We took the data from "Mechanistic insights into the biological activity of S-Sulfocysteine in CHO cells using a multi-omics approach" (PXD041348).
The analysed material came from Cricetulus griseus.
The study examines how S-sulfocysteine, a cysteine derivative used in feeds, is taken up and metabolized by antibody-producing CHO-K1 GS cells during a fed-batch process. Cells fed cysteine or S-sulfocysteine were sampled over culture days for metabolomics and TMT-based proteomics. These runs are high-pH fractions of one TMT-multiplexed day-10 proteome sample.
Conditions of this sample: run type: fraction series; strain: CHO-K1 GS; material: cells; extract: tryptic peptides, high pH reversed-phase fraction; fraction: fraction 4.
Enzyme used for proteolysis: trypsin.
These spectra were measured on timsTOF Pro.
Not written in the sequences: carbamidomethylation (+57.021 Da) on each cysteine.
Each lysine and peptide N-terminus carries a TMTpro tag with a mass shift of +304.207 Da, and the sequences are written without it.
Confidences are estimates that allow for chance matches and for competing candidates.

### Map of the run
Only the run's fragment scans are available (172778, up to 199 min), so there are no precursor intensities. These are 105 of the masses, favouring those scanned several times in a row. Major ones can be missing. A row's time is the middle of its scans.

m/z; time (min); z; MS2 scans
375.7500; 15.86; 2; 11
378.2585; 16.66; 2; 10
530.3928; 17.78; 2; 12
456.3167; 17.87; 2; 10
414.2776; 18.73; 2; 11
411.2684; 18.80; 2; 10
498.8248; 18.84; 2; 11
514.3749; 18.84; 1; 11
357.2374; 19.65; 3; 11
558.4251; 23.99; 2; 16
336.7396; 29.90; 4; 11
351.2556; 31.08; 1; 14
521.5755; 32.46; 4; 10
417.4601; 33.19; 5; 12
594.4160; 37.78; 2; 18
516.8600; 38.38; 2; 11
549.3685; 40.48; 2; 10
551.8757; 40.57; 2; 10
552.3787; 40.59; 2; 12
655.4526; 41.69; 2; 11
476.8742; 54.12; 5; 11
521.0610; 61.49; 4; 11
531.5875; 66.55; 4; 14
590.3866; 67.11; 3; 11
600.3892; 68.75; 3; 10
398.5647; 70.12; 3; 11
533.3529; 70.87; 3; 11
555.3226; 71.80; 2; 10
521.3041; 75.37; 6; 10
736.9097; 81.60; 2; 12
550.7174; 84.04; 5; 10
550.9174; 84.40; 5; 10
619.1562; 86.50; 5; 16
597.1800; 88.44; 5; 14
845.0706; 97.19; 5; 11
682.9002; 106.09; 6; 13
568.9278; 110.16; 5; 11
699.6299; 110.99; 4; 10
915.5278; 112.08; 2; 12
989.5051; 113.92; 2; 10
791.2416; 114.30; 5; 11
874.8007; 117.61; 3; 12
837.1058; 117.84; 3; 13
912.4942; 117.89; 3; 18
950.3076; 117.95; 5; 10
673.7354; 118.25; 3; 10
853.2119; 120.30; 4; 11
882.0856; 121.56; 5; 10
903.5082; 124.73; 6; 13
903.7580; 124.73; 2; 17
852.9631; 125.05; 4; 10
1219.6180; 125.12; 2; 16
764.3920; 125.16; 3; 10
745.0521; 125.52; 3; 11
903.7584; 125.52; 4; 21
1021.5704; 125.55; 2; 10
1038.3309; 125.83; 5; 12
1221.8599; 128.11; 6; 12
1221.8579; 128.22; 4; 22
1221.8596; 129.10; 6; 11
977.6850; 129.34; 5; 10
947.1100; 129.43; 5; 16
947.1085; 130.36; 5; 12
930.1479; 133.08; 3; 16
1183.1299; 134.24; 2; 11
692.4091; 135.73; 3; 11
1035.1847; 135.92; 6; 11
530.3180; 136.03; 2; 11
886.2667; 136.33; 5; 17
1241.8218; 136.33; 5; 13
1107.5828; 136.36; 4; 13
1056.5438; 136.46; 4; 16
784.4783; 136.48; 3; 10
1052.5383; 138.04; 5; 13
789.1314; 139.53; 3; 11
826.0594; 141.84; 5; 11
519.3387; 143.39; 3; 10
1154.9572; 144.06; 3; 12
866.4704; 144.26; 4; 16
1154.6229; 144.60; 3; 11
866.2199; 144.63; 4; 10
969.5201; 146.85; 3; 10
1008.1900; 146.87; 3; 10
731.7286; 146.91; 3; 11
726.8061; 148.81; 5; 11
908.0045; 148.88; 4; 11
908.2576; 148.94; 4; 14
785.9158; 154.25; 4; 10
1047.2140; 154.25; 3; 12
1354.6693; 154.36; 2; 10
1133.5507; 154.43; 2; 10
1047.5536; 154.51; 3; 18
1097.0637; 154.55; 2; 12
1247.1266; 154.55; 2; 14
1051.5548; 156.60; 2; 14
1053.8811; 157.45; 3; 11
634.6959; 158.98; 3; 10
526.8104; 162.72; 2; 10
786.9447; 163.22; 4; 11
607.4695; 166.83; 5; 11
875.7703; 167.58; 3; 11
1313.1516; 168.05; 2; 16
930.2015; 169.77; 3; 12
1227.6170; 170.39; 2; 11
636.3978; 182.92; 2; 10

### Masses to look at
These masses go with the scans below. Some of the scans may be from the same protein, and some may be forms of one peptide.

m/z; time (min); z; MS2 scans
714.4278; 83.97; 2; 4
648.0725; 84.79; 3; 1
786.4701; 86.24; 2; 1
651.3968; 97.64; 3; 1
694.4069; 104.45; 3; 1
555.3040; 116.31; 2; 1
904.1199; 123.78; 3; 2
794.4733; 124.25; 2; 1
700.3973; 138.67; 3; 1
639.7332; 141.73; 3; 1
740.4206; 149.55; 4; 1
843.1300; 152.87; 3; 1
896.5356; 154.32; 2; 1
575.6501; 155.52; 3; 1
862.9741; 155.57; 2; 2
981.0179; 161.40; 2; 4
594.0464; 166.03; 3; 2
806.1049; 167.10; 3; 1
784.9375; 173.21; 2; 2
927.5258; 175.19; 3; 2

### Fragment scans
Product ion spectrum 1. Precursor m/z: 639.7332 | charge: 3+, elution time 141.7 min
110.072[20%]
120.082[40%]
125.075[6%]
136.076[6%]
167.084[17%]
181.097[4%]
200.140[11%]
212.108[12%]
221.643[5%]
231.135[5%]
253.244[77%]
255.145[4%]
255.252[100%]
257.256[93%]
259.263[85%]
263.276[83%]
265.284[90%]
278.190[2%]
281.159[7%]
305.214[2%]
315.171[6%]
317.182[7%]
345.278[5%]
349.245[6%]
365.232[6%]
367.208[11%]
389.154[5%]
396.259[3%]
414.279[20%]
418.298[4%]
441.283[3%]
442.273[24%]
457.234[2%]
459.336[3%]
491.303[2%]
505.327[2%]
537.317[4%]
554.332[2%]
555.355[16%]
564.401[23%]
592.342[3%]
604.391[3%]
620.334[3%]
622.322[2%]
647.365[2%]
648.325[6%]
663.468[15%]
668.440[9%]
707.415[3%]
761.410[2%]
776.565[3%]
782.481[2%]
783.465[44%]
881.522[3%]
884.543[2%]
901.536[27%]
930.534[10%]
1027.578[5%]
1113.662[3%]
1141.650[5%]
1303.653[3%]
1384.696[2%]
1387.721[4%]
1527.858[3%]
Interpreted peaks: {"y2": 564.401, "y3": 663.468, "y4": 776.565, "b1": 442.273, "b1²⁺": 221.643, "b2": 555.355, "b3": 668.440, "b4": 783.465, "b5": 930.534, "b6": 1027.578, "a1": 414.279, "imm. H": 110.072, "imm. F": 120.082, "intact tag": 305.214}
Putative peptide: HLLDFPNIVIK - 0.99
Source protein: Pre-mRNA-processing-splicing factor 8 (Prpf8, A0A9J7GDA7)

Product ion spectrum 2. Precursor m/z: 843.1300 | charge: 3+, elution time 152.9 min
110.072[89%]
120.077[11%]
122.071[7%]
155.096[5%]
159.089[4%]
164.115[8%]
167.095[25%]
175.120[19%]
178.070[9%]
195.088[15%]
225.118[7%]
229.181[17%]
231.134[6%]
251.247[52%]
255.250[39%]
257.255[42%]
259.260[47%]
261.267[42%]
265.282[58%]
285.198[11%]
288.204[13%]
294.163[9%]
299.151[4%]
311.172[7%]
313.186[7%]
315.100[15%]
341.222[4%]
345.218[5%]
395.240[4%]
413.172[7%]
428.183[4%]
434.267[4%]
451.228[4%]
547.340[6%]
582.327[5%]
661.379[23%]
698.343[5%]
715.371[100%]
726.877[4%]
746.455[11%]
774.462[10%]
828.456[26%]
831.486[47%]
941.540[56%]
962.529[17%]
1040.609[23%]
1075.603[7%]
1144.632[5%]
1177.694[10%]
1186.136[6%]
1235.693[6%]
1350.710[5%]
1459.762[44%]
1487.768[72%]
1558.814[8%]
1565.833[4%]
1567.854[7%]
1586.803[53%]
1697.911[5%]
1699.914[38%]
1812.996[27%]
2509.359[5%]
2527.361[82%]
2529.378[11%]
Interpreted peaks: {"y1": 175.120, "y2": 288.204, "y6": 715.371, "y7": 828.456, "y8": 941.540, "y9": 1040.609, "y13²⁺": 726.877, "y14": 1565.833, "b2": 547.340, "b4": 661.379, "b5": 774.462, "b6": 831.486, "b7": 962.529, "b8": 1075.603, "b11": 1350.710, "b12": 1487.768, "b14": 1699.914, "b15": 1812.996, "y6-NH3": 698.343, "b9-H2O": 1144.632, "a12": 1459.762, "prec": 2527.361, "internal GH": 195.088, "imm. H": 110.072}
Putative peptide: ELGGLGMLSMGHVLIPQSDLR - 0.99
Source protein: Pre-mRNA-processing-splicing factor 8 (Prpf8, A0A9J7GDA7)

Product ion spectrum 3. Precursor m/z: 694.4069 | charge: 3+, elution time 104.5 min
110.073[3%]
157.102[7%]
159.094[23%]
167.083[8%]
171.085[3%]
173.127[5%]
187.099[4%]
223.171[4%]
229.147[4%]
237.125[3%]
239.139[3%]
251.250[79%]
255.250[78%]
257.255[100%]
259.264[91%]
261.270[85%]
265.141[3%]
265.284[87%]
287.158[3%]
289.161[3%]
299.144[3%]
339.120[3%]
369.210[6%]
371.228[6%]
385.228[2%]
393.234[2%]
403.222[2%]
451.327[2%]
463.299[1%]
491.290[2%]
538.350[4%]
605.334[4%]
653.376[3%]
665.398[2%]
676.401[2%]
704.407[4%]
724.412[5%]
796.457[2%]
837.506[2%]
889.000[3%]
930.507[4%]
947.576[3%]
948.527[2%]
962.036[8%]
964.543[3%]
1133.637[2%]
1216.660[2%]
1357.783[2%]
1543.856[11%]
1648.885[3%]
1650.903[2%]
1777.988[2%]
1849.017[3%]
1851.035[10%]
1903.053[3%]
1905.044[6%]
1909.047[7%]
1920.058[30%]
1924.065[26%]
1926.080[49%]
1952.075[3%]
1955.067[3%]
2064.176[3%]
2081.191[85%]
Interpreted peaks: {"y1": 451.327, "y2": 538.350, "y3": 653.376, "y4": 724.412, "y5": 837.506, "b1": 491.290, "b2": 605.334, "b3": 704.407, "b9": 1357.783, "b11": 1543.856, "b5-NH3": 930.507, "a1": 463.299, "a3": 676.401, "prec": 2081.191, "imm. W": 159.094}
Putative peptide: WNVSRPSLLADSK - 0.90
Source protein: Pre-mRNA-processing-splicing factor 8 (Prpf8, A0A9J7GDA7)

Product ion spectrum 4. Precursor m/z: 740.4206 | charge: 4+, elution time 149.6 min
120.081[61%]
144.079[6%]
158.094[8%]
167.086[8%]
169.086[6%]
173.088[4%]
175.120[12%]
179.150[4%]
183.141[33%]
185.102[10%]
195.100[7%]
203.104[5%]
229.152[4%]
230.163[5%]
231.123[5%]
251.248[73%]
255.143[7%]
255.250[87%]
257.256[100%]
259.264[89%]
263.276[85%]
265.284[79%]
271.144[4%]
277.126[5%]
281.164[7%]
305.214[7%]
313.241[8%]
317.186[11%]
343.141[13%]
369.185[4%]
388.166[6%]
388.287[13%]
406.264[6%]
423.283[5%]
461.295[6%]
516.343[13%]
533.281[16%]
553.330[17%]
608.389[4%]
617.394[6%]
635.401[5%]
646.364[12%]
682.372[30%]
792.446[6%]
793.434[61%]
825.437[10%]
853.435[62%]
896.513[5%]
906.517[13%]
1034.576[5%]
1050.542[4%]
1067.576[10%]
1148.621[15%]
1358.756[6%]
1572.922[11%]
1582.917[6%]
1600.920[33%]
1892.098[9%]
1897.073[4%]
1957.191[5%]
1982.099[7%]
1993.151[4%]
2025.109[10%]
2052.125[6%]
Interpreted peaks: {"y1": 175.120, "y4": 533.281, "y5": 646.364, "y6": 793.434, "y7": 906.517, "y9": 1034.576, "y10": 1148.621, "y12": 1358.756, "y14": 1892.098, "y15": 1993.151, "b1": 406.264, "b2": 553.330, "b3": 682.372, "b5": 853.435, "b7": 1067.576, "b9": 1600.920, "b13": 1982.099, "y1-NH3": 158.094, "y2-NH3": 255.143, "y3-NH3": 369.185, "b7-NH3": 1050.542, "b9-H2O": 1582.917, "b9-NH3²⁺": 792.446, "a5": 825.437, "a9": 1572.922, "internal TTK-H2O": 617.394, "internal TTK": 635.401, "imm. F": 120.081, "intact tag": 305.214}
Putative peptide: TFEGNLTTKPINGAIFIFNPR - 0.99
Source protein: Pre-mRNA-processing-splicing factor 8 (Prpf8, A0A9J7GDA7)

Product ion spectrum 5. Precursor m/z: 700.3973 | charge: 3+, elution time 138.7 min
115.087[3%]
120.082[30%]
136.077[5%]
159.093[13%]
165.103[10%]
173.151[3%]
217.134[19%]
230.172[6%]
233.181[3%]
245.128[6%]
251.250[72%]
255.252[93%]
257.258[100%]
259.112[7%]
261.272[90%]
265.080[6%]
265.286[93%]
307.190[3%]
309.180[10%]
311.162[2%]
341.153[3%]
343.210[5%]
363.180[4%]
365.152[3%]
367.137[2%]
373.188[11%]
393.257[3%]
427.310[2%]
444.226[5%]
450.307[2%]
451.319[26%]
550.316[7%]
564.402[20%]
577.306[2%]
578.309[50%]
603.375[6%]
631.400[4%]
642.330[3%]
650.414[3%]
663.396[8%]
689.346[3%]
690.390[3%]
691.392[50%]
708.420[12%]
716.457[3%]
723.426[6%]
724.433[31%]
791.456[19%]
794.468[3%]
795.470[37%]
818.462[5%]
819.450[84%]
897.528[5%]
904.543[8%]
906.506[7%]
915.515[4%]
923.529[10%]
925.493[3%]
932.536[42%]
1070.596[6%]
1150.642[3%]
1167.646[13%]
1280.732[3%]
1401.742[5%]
Interpreted peaks: {"y1": 451.319, "y2": 564.402, "y3": 724.433, "y4": 795.470, "y5": 923.529, "y6": 1070.596, "y7": 1167.646, "y8": 1280.732, "b3": 578.309, "b4": 691.392, "b5": 819.450, "b6": 932.536, "y5-NH3": 906.506, "b6-NH3": 915.515, "a3": 550.316, "a4": 663.396, "a5": 791.456, "a6": 904.543, "internal PFQ": 373.188, "internal PFQA": 444.226, "imm. F": 120.082}
Putative peptide: GSELQLPFQACLK - 0.99
Source protein: Pre-mRNA-processing-splicing factor 8 (Prpf8, A0A9J7GDA7)

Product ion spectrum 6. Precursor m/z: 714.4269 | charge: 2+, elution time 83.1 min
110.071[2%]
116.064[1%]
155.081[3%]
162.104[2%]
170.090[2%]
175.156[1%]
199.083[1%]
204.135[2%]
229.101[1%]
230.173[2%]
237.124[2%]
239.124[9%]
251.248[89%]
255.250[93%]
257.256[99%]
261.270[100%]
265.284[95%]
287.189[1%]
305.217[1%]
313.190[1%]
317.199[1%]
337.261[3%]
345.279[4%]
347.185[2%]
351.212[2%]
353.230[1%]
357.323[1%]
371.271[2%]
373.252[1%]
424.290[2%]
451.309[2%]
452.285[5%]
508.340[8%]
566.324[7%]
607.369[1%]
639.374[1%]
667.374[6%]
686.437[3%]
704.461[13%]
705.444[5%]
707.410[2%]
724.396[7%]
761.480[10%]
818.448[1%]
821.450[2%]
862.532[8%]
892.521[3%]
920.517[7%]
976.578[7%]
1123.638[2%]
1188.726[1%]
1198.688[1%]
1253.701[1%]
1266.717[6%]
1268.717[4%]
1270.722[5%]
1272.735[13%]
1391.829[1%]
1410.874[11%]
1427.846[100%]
Interpreted peaks: {"y2": 508.340, "y4": 704.461, "y5": 761.480, "y6": 862.532, "y7": 976.578, "b1": 452.285, "b2": 566.324, "b3": 667.374, "b4": 724.396, "b5": 821.450, "b6": 920.517, "a1": 424.290, "a3": 639.374, "a6": 892.521, "prec": 1427.846, "intact tag": 305.217}
Putative peptide: FNTGPVGK - 0.90
Source protein: Pre-mRNA-processing-splicing factor 8 (Prpf8, A0A9J7GDA7)

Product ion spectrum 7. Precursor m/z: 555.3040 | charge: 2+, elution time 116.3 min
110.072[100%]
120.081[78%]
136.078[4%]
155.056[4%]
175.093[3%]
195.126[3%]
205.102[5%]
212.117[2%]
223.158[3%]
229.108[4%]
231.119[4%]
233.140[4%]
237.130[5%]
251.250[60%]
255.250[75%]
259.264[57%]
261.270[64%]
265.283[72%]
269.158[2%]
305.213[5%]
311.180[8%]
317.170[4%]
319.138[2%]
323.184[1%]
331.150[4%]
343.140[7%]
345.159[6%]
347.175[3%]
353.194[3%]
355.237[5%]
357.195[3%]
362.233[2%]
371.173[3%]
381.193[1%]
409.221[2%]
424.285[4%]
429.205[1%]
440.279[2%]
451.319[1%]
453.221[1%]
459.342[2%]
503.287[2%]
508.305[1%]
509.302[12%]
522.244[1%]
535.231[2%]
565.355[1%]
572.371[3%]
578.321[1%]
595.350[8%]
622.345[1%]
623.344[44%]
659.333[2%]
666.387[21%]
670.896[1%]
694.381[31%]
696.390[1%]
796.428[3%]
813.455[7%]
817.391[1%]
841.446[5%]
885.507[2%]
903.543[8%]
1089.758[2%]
Interpreted peaks: -
Putative peptide: no peptide assigned

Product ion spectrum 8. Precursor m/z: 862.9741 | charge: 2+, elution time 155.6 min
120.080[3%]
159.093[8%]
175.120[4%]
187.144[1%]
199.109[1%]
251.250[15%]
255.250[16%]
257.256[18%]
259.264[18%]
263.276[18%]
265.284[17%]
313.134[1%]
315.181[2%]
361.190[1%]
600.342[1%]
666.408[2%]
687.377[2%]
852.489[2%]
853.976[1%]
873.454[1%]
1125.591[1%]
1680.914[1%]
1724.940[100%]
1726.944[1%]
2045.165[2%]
Interpreted peaks: {"y1": 175.120, "y5": 600.342, "y6": 687.377, "y7": 873.454, "b3": 666.408, "b4": 852.489, "b6": 1125.591, "prec-H2O²⁺": 853.976, "prec": 1724.940, "imm. F": 120.080, "imm. W": 159.093}
Putative peptide: FTLWWSPTINR - 0.90
Source protein: Pre-mRNA-processing-splicing factor 8 (Prpf8, A0A9J7GDA7)

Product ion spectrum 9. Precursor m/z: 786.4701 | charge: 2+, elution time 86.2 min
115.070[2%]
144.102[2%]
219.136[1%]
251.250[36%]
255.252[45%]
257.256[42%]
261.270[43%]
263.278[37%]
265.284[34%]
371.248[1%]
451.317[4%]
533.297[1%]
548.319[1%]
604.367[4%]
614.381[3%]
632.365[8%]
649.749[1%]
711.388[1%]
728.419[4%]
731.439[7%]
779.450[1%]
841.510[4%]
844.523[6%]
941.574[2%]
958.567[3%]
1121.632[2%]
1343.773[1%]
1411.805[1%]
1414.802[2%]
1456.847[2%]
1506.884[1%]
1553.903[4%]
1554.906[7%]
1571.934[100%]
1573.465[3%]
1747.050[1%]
Interpreted peaks: {"y1": 451.317, "y2": 614.381, "y3": 728.419, "y4": 841.510, "b2": 533.297, "b3": 632.365, "b4": 731.439, "b5": 844.523, "b6": 958.567, "b7": 1121.632, "y3-NH3": 711.388, "a3": 604.367, "prec": 1571.934}
Putative peptide: NNVVINYK - 0.90
Source protein: Pre-mRNA-processing-splicing factor 8 (Prpf8, A0A9J7GDA7)

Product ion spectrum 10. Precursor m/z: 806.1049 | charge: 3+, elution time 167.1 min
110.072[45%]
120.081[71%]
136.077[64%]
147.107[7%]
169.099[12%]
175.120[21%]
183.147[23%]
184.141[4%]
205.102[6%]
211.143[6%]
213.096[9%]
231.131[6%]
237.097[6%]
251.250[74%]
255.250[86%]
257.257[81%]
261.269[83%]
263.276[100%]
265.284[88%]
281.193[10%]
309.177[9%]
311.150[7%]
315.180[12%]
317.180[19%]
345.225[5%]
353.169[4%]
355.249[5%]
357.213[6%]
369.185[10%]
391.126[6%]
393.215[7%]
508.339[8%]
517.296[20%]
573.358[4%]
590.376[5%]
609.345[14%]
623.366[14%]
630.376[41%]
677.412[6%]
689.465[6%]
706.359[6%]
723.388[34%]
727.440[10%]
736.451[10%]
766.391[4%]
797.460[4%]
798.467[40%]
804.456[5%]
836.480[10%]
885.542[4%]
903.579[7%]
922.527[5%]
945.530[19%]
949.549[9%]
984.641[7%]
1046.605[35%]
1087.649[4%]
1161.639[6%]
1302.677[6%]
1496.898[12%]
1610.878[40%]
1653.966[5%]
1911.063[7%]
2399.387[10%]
Interpreted peaks: {"y1": 175.120, "y5": 609.345, "y6": 723.388, "y7": 836.480, "y8": 949.549, "y9": 1046.605, "y10": 1161.639, "b2": 517.296, "b3": 630.376, "b4": 727.440, "b5": 798.467, "b6": 945.530, "y6-NH3": 706.359, "imm. H": 110.072, "imm. F": 120.081, "imm. Y": 136.077}
Putative peptide: PDLPAFYFDPLINPISHR - 0.99
Source protein: Pre-mRNA-processing-splicing factor 8 (Prpf8, A0A9J7GDA7)

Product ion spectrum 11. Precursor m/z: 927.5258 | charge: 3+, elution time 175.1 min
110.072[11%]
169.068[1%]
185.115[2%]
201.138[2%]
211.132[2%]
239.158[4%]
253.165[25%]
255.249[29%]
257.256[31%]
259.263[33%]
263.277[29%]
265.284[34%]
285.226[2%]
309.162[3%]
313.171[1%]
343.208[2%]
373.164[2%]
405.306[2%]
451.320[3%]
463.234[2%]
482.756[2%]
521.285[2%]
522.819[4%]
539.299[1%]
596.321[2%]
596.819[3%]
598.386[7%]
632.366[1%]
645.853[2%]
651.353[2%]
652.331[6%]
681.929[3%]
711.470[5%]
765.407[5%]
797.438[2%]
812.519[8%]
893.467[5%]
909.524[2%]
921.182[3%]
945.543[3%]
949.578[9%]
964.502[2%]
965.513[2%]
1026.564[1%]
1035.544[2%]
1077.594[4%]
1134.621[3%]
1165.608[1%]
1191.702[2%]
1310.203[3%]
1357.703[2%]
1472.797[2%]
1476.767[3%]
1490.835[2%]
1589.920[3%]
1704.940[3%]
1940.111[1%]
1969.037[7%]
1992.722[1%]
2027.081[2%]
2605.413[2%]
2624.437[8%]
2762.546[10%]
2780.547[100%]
Interpreted peaks: {"y1": 451.320, "y2": 598.386, "y3": 711.470, "y4": 812.519, "y5": 949.578, "y7": 1191.702, "y10": 1490.835, "y11": 1589.920, "b2": 521.285, "b3": 652.331, "b4": 765.407, "b5": 893.467, "b6": 964.502, "b7": 1077.594, "b8": 1134.621, "b12": 1476.767, "b16": 1969.037, "b17²⁺": 1035.544, "b19²⁺": 1165.608, "prec": 2780.547, "imm. H": 110.072}
Putative peptide: TDMIQALGGVEGILEHTLFK - 0.99
Source protein: Pre-mRNA-processing-splicing factor 8 (Prpf8, A0A9J7GDA7)

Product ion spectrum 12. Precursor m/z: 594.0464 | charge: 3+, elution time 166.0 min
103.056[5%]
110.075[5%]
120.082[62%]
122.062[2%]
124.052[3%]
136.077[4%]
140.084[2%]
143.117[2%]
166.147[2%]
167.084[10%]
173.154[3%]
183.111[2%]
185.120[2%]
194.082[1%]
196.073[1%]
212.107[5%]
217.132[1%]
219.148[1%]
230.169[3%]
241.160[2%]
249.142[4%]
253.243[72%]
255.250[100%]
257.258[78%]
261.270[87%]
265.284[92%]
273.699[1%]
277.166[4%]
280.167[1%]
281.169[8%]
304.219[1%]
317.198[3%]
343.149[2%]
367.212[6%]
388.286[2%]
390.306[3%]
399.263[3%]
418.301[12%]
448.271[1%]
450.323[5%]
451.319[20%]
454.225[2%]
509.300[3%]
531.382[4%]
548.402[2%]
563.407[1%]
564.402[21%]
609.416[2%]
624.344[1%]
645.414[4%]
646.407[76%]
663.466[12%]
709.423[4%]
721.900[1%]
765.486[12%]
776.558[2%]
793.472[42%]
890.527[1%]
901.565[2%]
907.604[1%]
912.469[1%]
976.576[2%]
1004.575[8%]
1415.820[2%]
Against scan 1, this peptide measures about 137.06 Da lighter. The peaks in common include scan 1's y2, y3 and y4. Shifted by that mass: that scan's b2 to 418.301 (b1 here), b3 to 531.382 (b2 here), b4 to 646.407 (b3 here), b5 to 793.472 (b4 here), b6 to 890.527 (b5 here).
Interpreted peaks: {"y1": 451.319, "y2": 564.402, "y3": 663.466, "y4": 776.558, "b1": 418.301, "b2": 531.382, "b3": 646.407, "b4": 793.472, "b5": 890.527, "b6": 1004.575, "a1": 390.306, "a4": 765.486, "a6": 976.576, "imm. F": 120.082}
Putative peptide: LLDFPNIVIK - 0.99
Source protein: Pre-mRNA-processing-splicing factor 8 (Prpf8, A0A9J7GDA7)

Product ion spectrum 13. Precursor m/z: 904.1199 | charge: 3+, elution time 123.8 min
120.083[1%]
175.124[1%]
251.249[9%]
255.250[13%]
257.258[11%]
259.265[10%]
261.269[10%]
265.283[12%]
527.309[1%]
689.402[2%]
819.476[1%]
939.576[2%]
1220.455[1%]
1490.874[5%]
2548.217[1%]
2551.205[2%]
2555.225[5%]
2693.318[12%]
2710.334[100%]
Interpreted peaks: {"y9": 1220.455, "b3": 939.576, "b4²⁺": 527.309, "b7²⁺": 689.402, "b8": 1490.874, "b9²⁺": 819.476, "prec": 2710.334, "imm. F": 120.083}
Putative peptide: SKDNPNLLFNMCGFECR - 0.90
Source protein: Pre-mRNA-processing-splicing factor 8 (Prpf8, A0A9J7GDA7)

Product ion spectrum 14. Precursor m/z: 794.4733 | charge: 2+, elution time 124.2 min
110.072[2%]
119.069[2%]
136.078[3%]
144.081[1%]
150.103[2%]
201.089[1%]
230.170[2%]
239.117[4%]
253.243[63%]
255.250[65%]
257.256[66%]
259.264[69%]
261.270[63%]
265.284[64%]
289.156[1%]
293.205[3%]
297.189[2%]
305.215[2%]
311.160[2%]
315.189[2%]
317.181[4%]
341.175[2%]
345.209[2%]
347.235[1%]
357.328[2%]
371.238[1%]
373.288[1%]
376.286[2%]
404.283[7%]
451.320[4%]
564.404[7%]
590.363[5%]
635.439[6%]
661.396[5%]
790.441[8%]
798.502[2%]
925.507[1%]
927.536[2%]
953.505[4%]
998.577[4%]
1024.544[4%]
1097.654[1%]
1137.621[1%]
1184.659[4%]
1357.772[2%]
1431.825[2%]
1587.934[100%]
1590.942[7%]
Interpreted peaks: {"y1": 451.320, "y2": 564.404, "y3": 635.439, "y4": 798.502, "y5": 927.536, "y6": 998.577, "y7": 1184.659, "b1": 404.283, "b2": 590.363, "b3": 661.396, "b4": 790.441, "b5": 953.505, "b6": 1024.544, "b7": 1137.621, "a1": 376.286, "a5": 925.507, "prec": 1587.934, "imm. Y": 136.078, "intact tag": 305.215}
Putative peptide: VWAEYALK - 0.90
Source protein: Pre-mRNA-processing-splicing factor 8 (Prpf8, A0A9J7GDA7)

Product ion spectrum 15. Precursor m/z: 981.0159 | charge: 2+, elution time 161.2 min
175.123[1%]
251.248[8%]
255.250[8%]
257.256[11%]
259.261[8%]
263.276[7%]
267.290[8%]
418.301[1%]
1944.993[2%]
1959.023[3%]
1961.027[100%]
Interpreted peaks: {"b1": 418.301, "prec": 1961.027}
Putative peptide: LLENMPMPWEQIR - 0.60
Source protein: Pre-mRNA-processing-splicing factor 8 (Prpf8, A0A9J7GDA7), if the peptide is right

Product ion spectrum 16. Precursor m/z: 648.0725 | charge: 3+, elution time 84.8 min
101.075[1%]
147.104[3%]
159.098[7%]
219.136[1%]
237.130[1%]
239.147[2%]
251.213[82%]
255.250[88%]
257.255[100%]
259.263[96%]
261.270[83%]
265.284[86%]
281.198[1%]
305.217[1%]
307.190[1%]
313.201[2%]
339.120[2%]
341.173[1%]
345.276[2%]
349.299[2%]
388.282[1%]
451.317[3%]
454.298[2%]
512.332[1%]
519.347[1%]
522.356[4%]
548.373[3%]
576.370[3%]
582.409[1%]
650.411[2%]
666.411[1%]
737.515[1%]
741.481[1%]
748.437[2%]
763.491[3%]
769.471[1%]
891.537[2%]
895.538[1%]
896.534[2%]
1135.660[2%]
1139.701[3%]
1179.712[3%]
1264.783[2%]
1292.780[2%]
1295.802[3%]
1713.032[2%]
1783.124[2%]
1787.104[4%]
Interpreted peaks: {"y1": 451.317, "y2": 522.356, "y3": 650.411, "y4": 763.491, "y5": 891.537, "b1": 737.515, "b4": 1179.712, "b5": 1292.780}
Putative peptide: KWQQLQAK - 0.90
Source protein: Pre-mRNA-processing-splicing factor 8 (Prpf8, A0A9J7GDA7)

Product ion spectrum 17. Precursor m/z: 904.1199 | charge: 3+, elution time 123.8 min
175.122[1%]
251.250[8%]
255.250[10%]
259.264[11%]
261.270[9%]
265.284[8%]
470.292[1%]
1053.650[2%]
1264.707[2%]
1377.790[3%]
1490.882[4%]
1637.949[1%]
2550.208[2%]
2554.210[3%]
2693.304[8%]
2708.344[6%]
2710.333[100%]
Interpreted peaks: {"y1": 175.122, "b3²⁺": 470.292, "b6": 1264.707, "b7": 1377.790, "b8": 1490.882, "b9": 1637.949, "prec": 2710.333}
Putative peptide: SKDNPNLLFNMCGFECR - 0.90
Source protein: Pre-mRNA-processing-splicing factor 8 (Prpf8, A0A9J7GDA7)

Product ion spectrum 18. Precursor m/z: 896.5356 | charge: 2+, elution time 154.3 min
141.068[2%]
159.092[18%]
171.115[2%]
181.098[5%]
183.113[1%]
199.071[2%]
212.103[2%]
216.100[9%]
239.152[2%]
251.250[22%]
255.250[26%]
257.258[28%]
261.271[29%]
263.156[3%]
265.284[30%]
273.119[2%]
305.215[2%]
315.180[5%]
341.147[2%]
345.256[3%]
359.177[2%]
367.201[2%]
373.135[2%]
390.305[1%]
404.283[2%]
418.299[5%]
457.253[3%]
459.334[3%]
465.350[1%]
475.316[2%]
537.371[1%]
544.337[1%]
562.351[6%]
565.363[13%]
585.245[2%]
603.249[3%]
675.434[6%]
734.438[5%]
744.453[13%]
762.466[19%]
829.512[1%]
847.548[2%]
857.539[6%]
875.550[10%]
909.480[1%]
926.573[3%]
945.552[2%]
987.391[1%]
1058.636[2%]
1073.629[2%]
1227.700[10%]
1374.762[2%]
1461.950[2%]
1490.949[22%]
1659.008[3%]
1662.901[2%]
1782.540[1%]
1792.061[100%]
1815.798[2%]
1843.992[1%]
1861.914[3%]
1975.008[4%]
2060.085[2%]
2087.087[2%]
Interpreted peaks: {"y4": 734.438, "y8": 1227.700, "y9": 1374.762, "b1": 418.299, "b2": 565.363, "b5": 945.552, "b6": 1058.636, "b7": 1490.949, "b9": 1659.008, "y5-H2O": 829.512, "a1": 390.305, "a2": 537.371, "prec": 1792.061, "imm. W": 159.092, "intact tag": 305.215}
Putative peptide: LFPPWIKPAD - 0.99
Source protein: Pre-mRNA-processing-splicing factor 8 (Prpf8, A0A9J7GDA7)

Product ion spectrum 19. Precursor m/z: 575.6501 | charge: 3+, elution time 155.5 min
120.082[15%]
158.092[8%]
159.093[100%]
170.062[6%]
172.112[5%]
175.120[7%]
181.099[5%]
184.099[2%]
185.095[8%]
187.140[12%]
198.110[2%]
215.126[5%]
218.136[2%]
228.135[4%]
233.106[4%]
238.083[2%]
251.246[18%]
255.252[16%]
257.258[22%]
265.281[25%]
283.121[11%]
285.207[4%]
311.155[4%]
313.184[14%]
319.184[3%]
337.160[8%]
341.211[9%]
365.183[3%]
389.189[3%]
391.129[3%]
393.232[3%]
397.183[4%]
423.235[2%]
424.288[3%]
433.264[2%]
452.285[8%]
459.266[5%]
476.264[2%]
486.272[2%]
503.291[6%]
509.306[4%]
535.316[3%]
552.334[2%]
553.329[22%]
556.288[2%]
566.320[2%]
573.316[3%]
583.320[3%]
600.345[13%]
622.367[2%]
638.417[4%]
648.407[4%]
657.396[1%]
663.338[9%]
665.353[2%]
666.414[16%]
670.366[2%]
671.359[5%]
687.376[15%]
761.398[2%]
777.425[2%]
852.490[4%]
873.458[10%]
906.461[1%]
Same neutral mass as scan 8, in a different charge state and at about the same time. Shared peaks include scan 8's b3, b4, y1, y5, y6 and y7.
Interpreted peaks: {"y1": 175.120, "y4": 503.291, "y5": 600.345, "y6": 687.376, "y7": 873.458, "b1": 452.285, "b2": 553.329, "b3": 666.414, "b4": 852.490, "y1-NH3": 158.092, "y4-NH3": 486.272, "y5-NH3": 583.320, "b2-H2O": 535.316, "b3-H2O": 648.407, "a1": 424.288, "a3": 638.417, "internal IN": 228.135, "imm. F": 120.082, "imm. W": 159.093}
Putative peptide: FTLWWSPTINR - 0.99
Source protein: Pre-mRNA-processing-splicing factor 8 (Prpf8, A0A9J7GDA7)
Probably mixed in: WGDIEFPPPFGR [z=3] - y4 476.264, y5 573.316, b3 663.338, y6 670.366

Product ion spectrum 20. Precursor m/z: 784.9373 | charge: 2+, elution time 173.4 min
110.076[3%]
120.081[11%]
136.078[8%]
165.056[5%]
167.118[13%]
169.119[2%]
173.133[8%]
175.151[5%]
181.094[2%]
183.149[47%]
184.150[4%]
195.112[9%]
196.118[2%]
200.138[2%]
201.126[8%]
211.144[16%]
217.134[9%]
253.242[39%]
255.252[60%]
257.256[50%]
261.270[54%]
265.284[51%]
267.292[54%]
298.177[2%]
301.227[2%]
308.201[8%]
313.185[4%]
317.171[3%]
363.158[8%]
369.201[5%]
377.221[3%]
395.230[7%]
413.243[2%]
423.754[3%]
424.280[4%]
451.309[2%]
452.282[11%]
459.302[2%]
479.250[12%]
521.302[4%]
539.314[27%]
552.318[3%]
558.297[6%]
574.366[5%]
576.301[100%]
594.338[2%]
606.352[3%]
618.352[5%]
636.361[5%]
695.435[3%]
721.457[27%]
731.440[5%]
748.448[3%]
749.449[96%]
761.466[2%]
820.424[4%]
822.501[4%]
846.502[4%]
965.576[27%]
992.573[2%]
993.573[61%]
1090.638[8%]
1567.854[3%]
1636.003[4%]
Interpreted peaks: {"y4": 479.250, "y5": 576.301, "y7": 820.424, "b1": 452.282, "b2": 539.314, "b3": 636.361, "b4": 749.449, "b5": 846.502, "b6": 993.573, "y5-H2O": 558.297, "b2-H2O": 521.302, "b3-H2O": 618.352, "b4-H2O": 731.440, "a4": 721.457, "a6": 965.576, "internal SPI": 298.177, "internal SPIP": 395.230, "internal PIPFP": 552.318, "imm. F": 120.081, "imm. Y": 136.078}
Putative peptide: FSPIPFPPLSY - 0.99
Source protein: Pre-mRNA-processing-splicing factor 8 (Prpf8, A0A9J7GDA7)

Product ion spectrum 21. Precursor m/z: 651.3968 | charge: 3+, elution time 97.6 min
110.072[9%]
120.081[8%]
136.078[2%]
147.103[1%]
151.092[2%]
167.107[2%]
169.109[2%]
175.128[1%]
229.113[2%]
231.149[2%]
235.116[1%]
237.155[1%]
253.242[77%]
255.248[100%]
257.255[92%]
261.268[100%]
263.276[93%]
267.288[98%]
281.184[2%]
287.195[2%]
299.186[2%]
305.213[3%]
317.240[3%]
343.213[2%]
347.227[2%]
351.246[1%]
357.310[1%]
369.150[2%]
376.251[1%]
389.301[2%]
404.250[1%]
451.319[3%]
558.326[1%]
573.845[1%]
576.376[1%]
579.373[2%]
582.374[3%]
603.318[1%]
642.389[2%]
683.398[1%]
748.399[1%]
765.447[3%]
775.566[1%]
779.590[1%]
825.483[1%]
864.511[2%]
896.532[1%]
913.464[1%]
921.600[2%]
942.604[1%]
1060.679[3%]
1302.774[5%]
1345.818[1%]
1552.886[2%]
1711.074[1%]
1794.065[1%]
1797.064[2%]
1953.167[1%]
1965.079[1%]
Interpreted peaks: {"y1": 451.319, "y2": 579.373, "y4": 765.447, "y5": 864.511, "b6": 1302.774, "imm. F": 120.081, "intact tag": 305.213}
Putative peptide: KFGFVDAQK - 0.75
Source protein: Pre-mRNA-processing-splicing factor 8 (Prpf8, A0A9J7GDA7), if the peptide is right

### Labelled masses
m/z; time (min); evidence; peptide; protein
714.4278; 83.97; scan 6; FNTGPVGK; Prpf8
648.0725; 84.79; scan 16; KWQQLQAK; Prpf8
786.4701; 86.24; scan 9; NNVVINYK; Prpf8
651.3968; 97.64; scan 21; KFGFVDAQK (uncertain); Prpf8, if the peptide is right
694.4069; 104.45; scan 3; WNVSRPSLLADSK; Prpf8
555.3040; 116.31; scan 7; unknown; -
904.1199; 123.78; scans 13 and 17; SKDNPNLLFNMCGFECR; Prpf8
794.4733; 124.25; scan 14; VWAEYALK; Prpf8
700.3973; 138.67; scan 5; GSELQLPFQACLK; Prpf8
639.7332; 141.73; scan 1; HLLDFPNIVIK; Prpf8
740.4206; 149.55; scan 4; TFEGNLTTKPINGAIFIFNPR; Prpf8
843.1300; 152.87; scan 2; ELGGLGMLSMGHVLIPQSDLR; Prpf8
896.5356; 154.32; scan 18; LFPPWIKPAD; Prpf8
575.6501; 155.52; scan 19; FTLWWSPTINR; Prpf8
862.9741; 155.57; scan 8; FTLWWSPTINR; Prpf8
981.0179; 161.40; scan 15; LLENMPMPWEQIR (uncertain); Prpf8, if the peptide is right
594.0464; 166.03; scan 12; LLDFPNIVIK; Prpf8
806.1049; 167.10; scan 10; PDLPAFYFDPLINPISHR; Prpf8
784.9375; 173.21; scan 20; FSPIPFPPLSY; Prpf8
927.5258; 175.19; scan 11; TDMIQALGGVEGILEHTLFK; Prpf8

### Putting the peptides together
- Scans 1, 2, 3, 4, 5, 6, 8, 9, 10, 11, 12, 13, 14, 16, 17, 18, 19 and 20: 16 peptides of Pre-mRNA-processing-splicing factor 8 (Prpf8, A0A9J7GDA7). These scans cover residues 36-43, 345-362, 616-623, 822-832, 935-944, 1013-1020, 1179-1195, 1321-1341, 1385-1392, 1472-1491, 1534-1544, 1637-1649, 1793-1813 and 1875-1898 of its 2335 residues. Scans 15 and 21 may belong here too.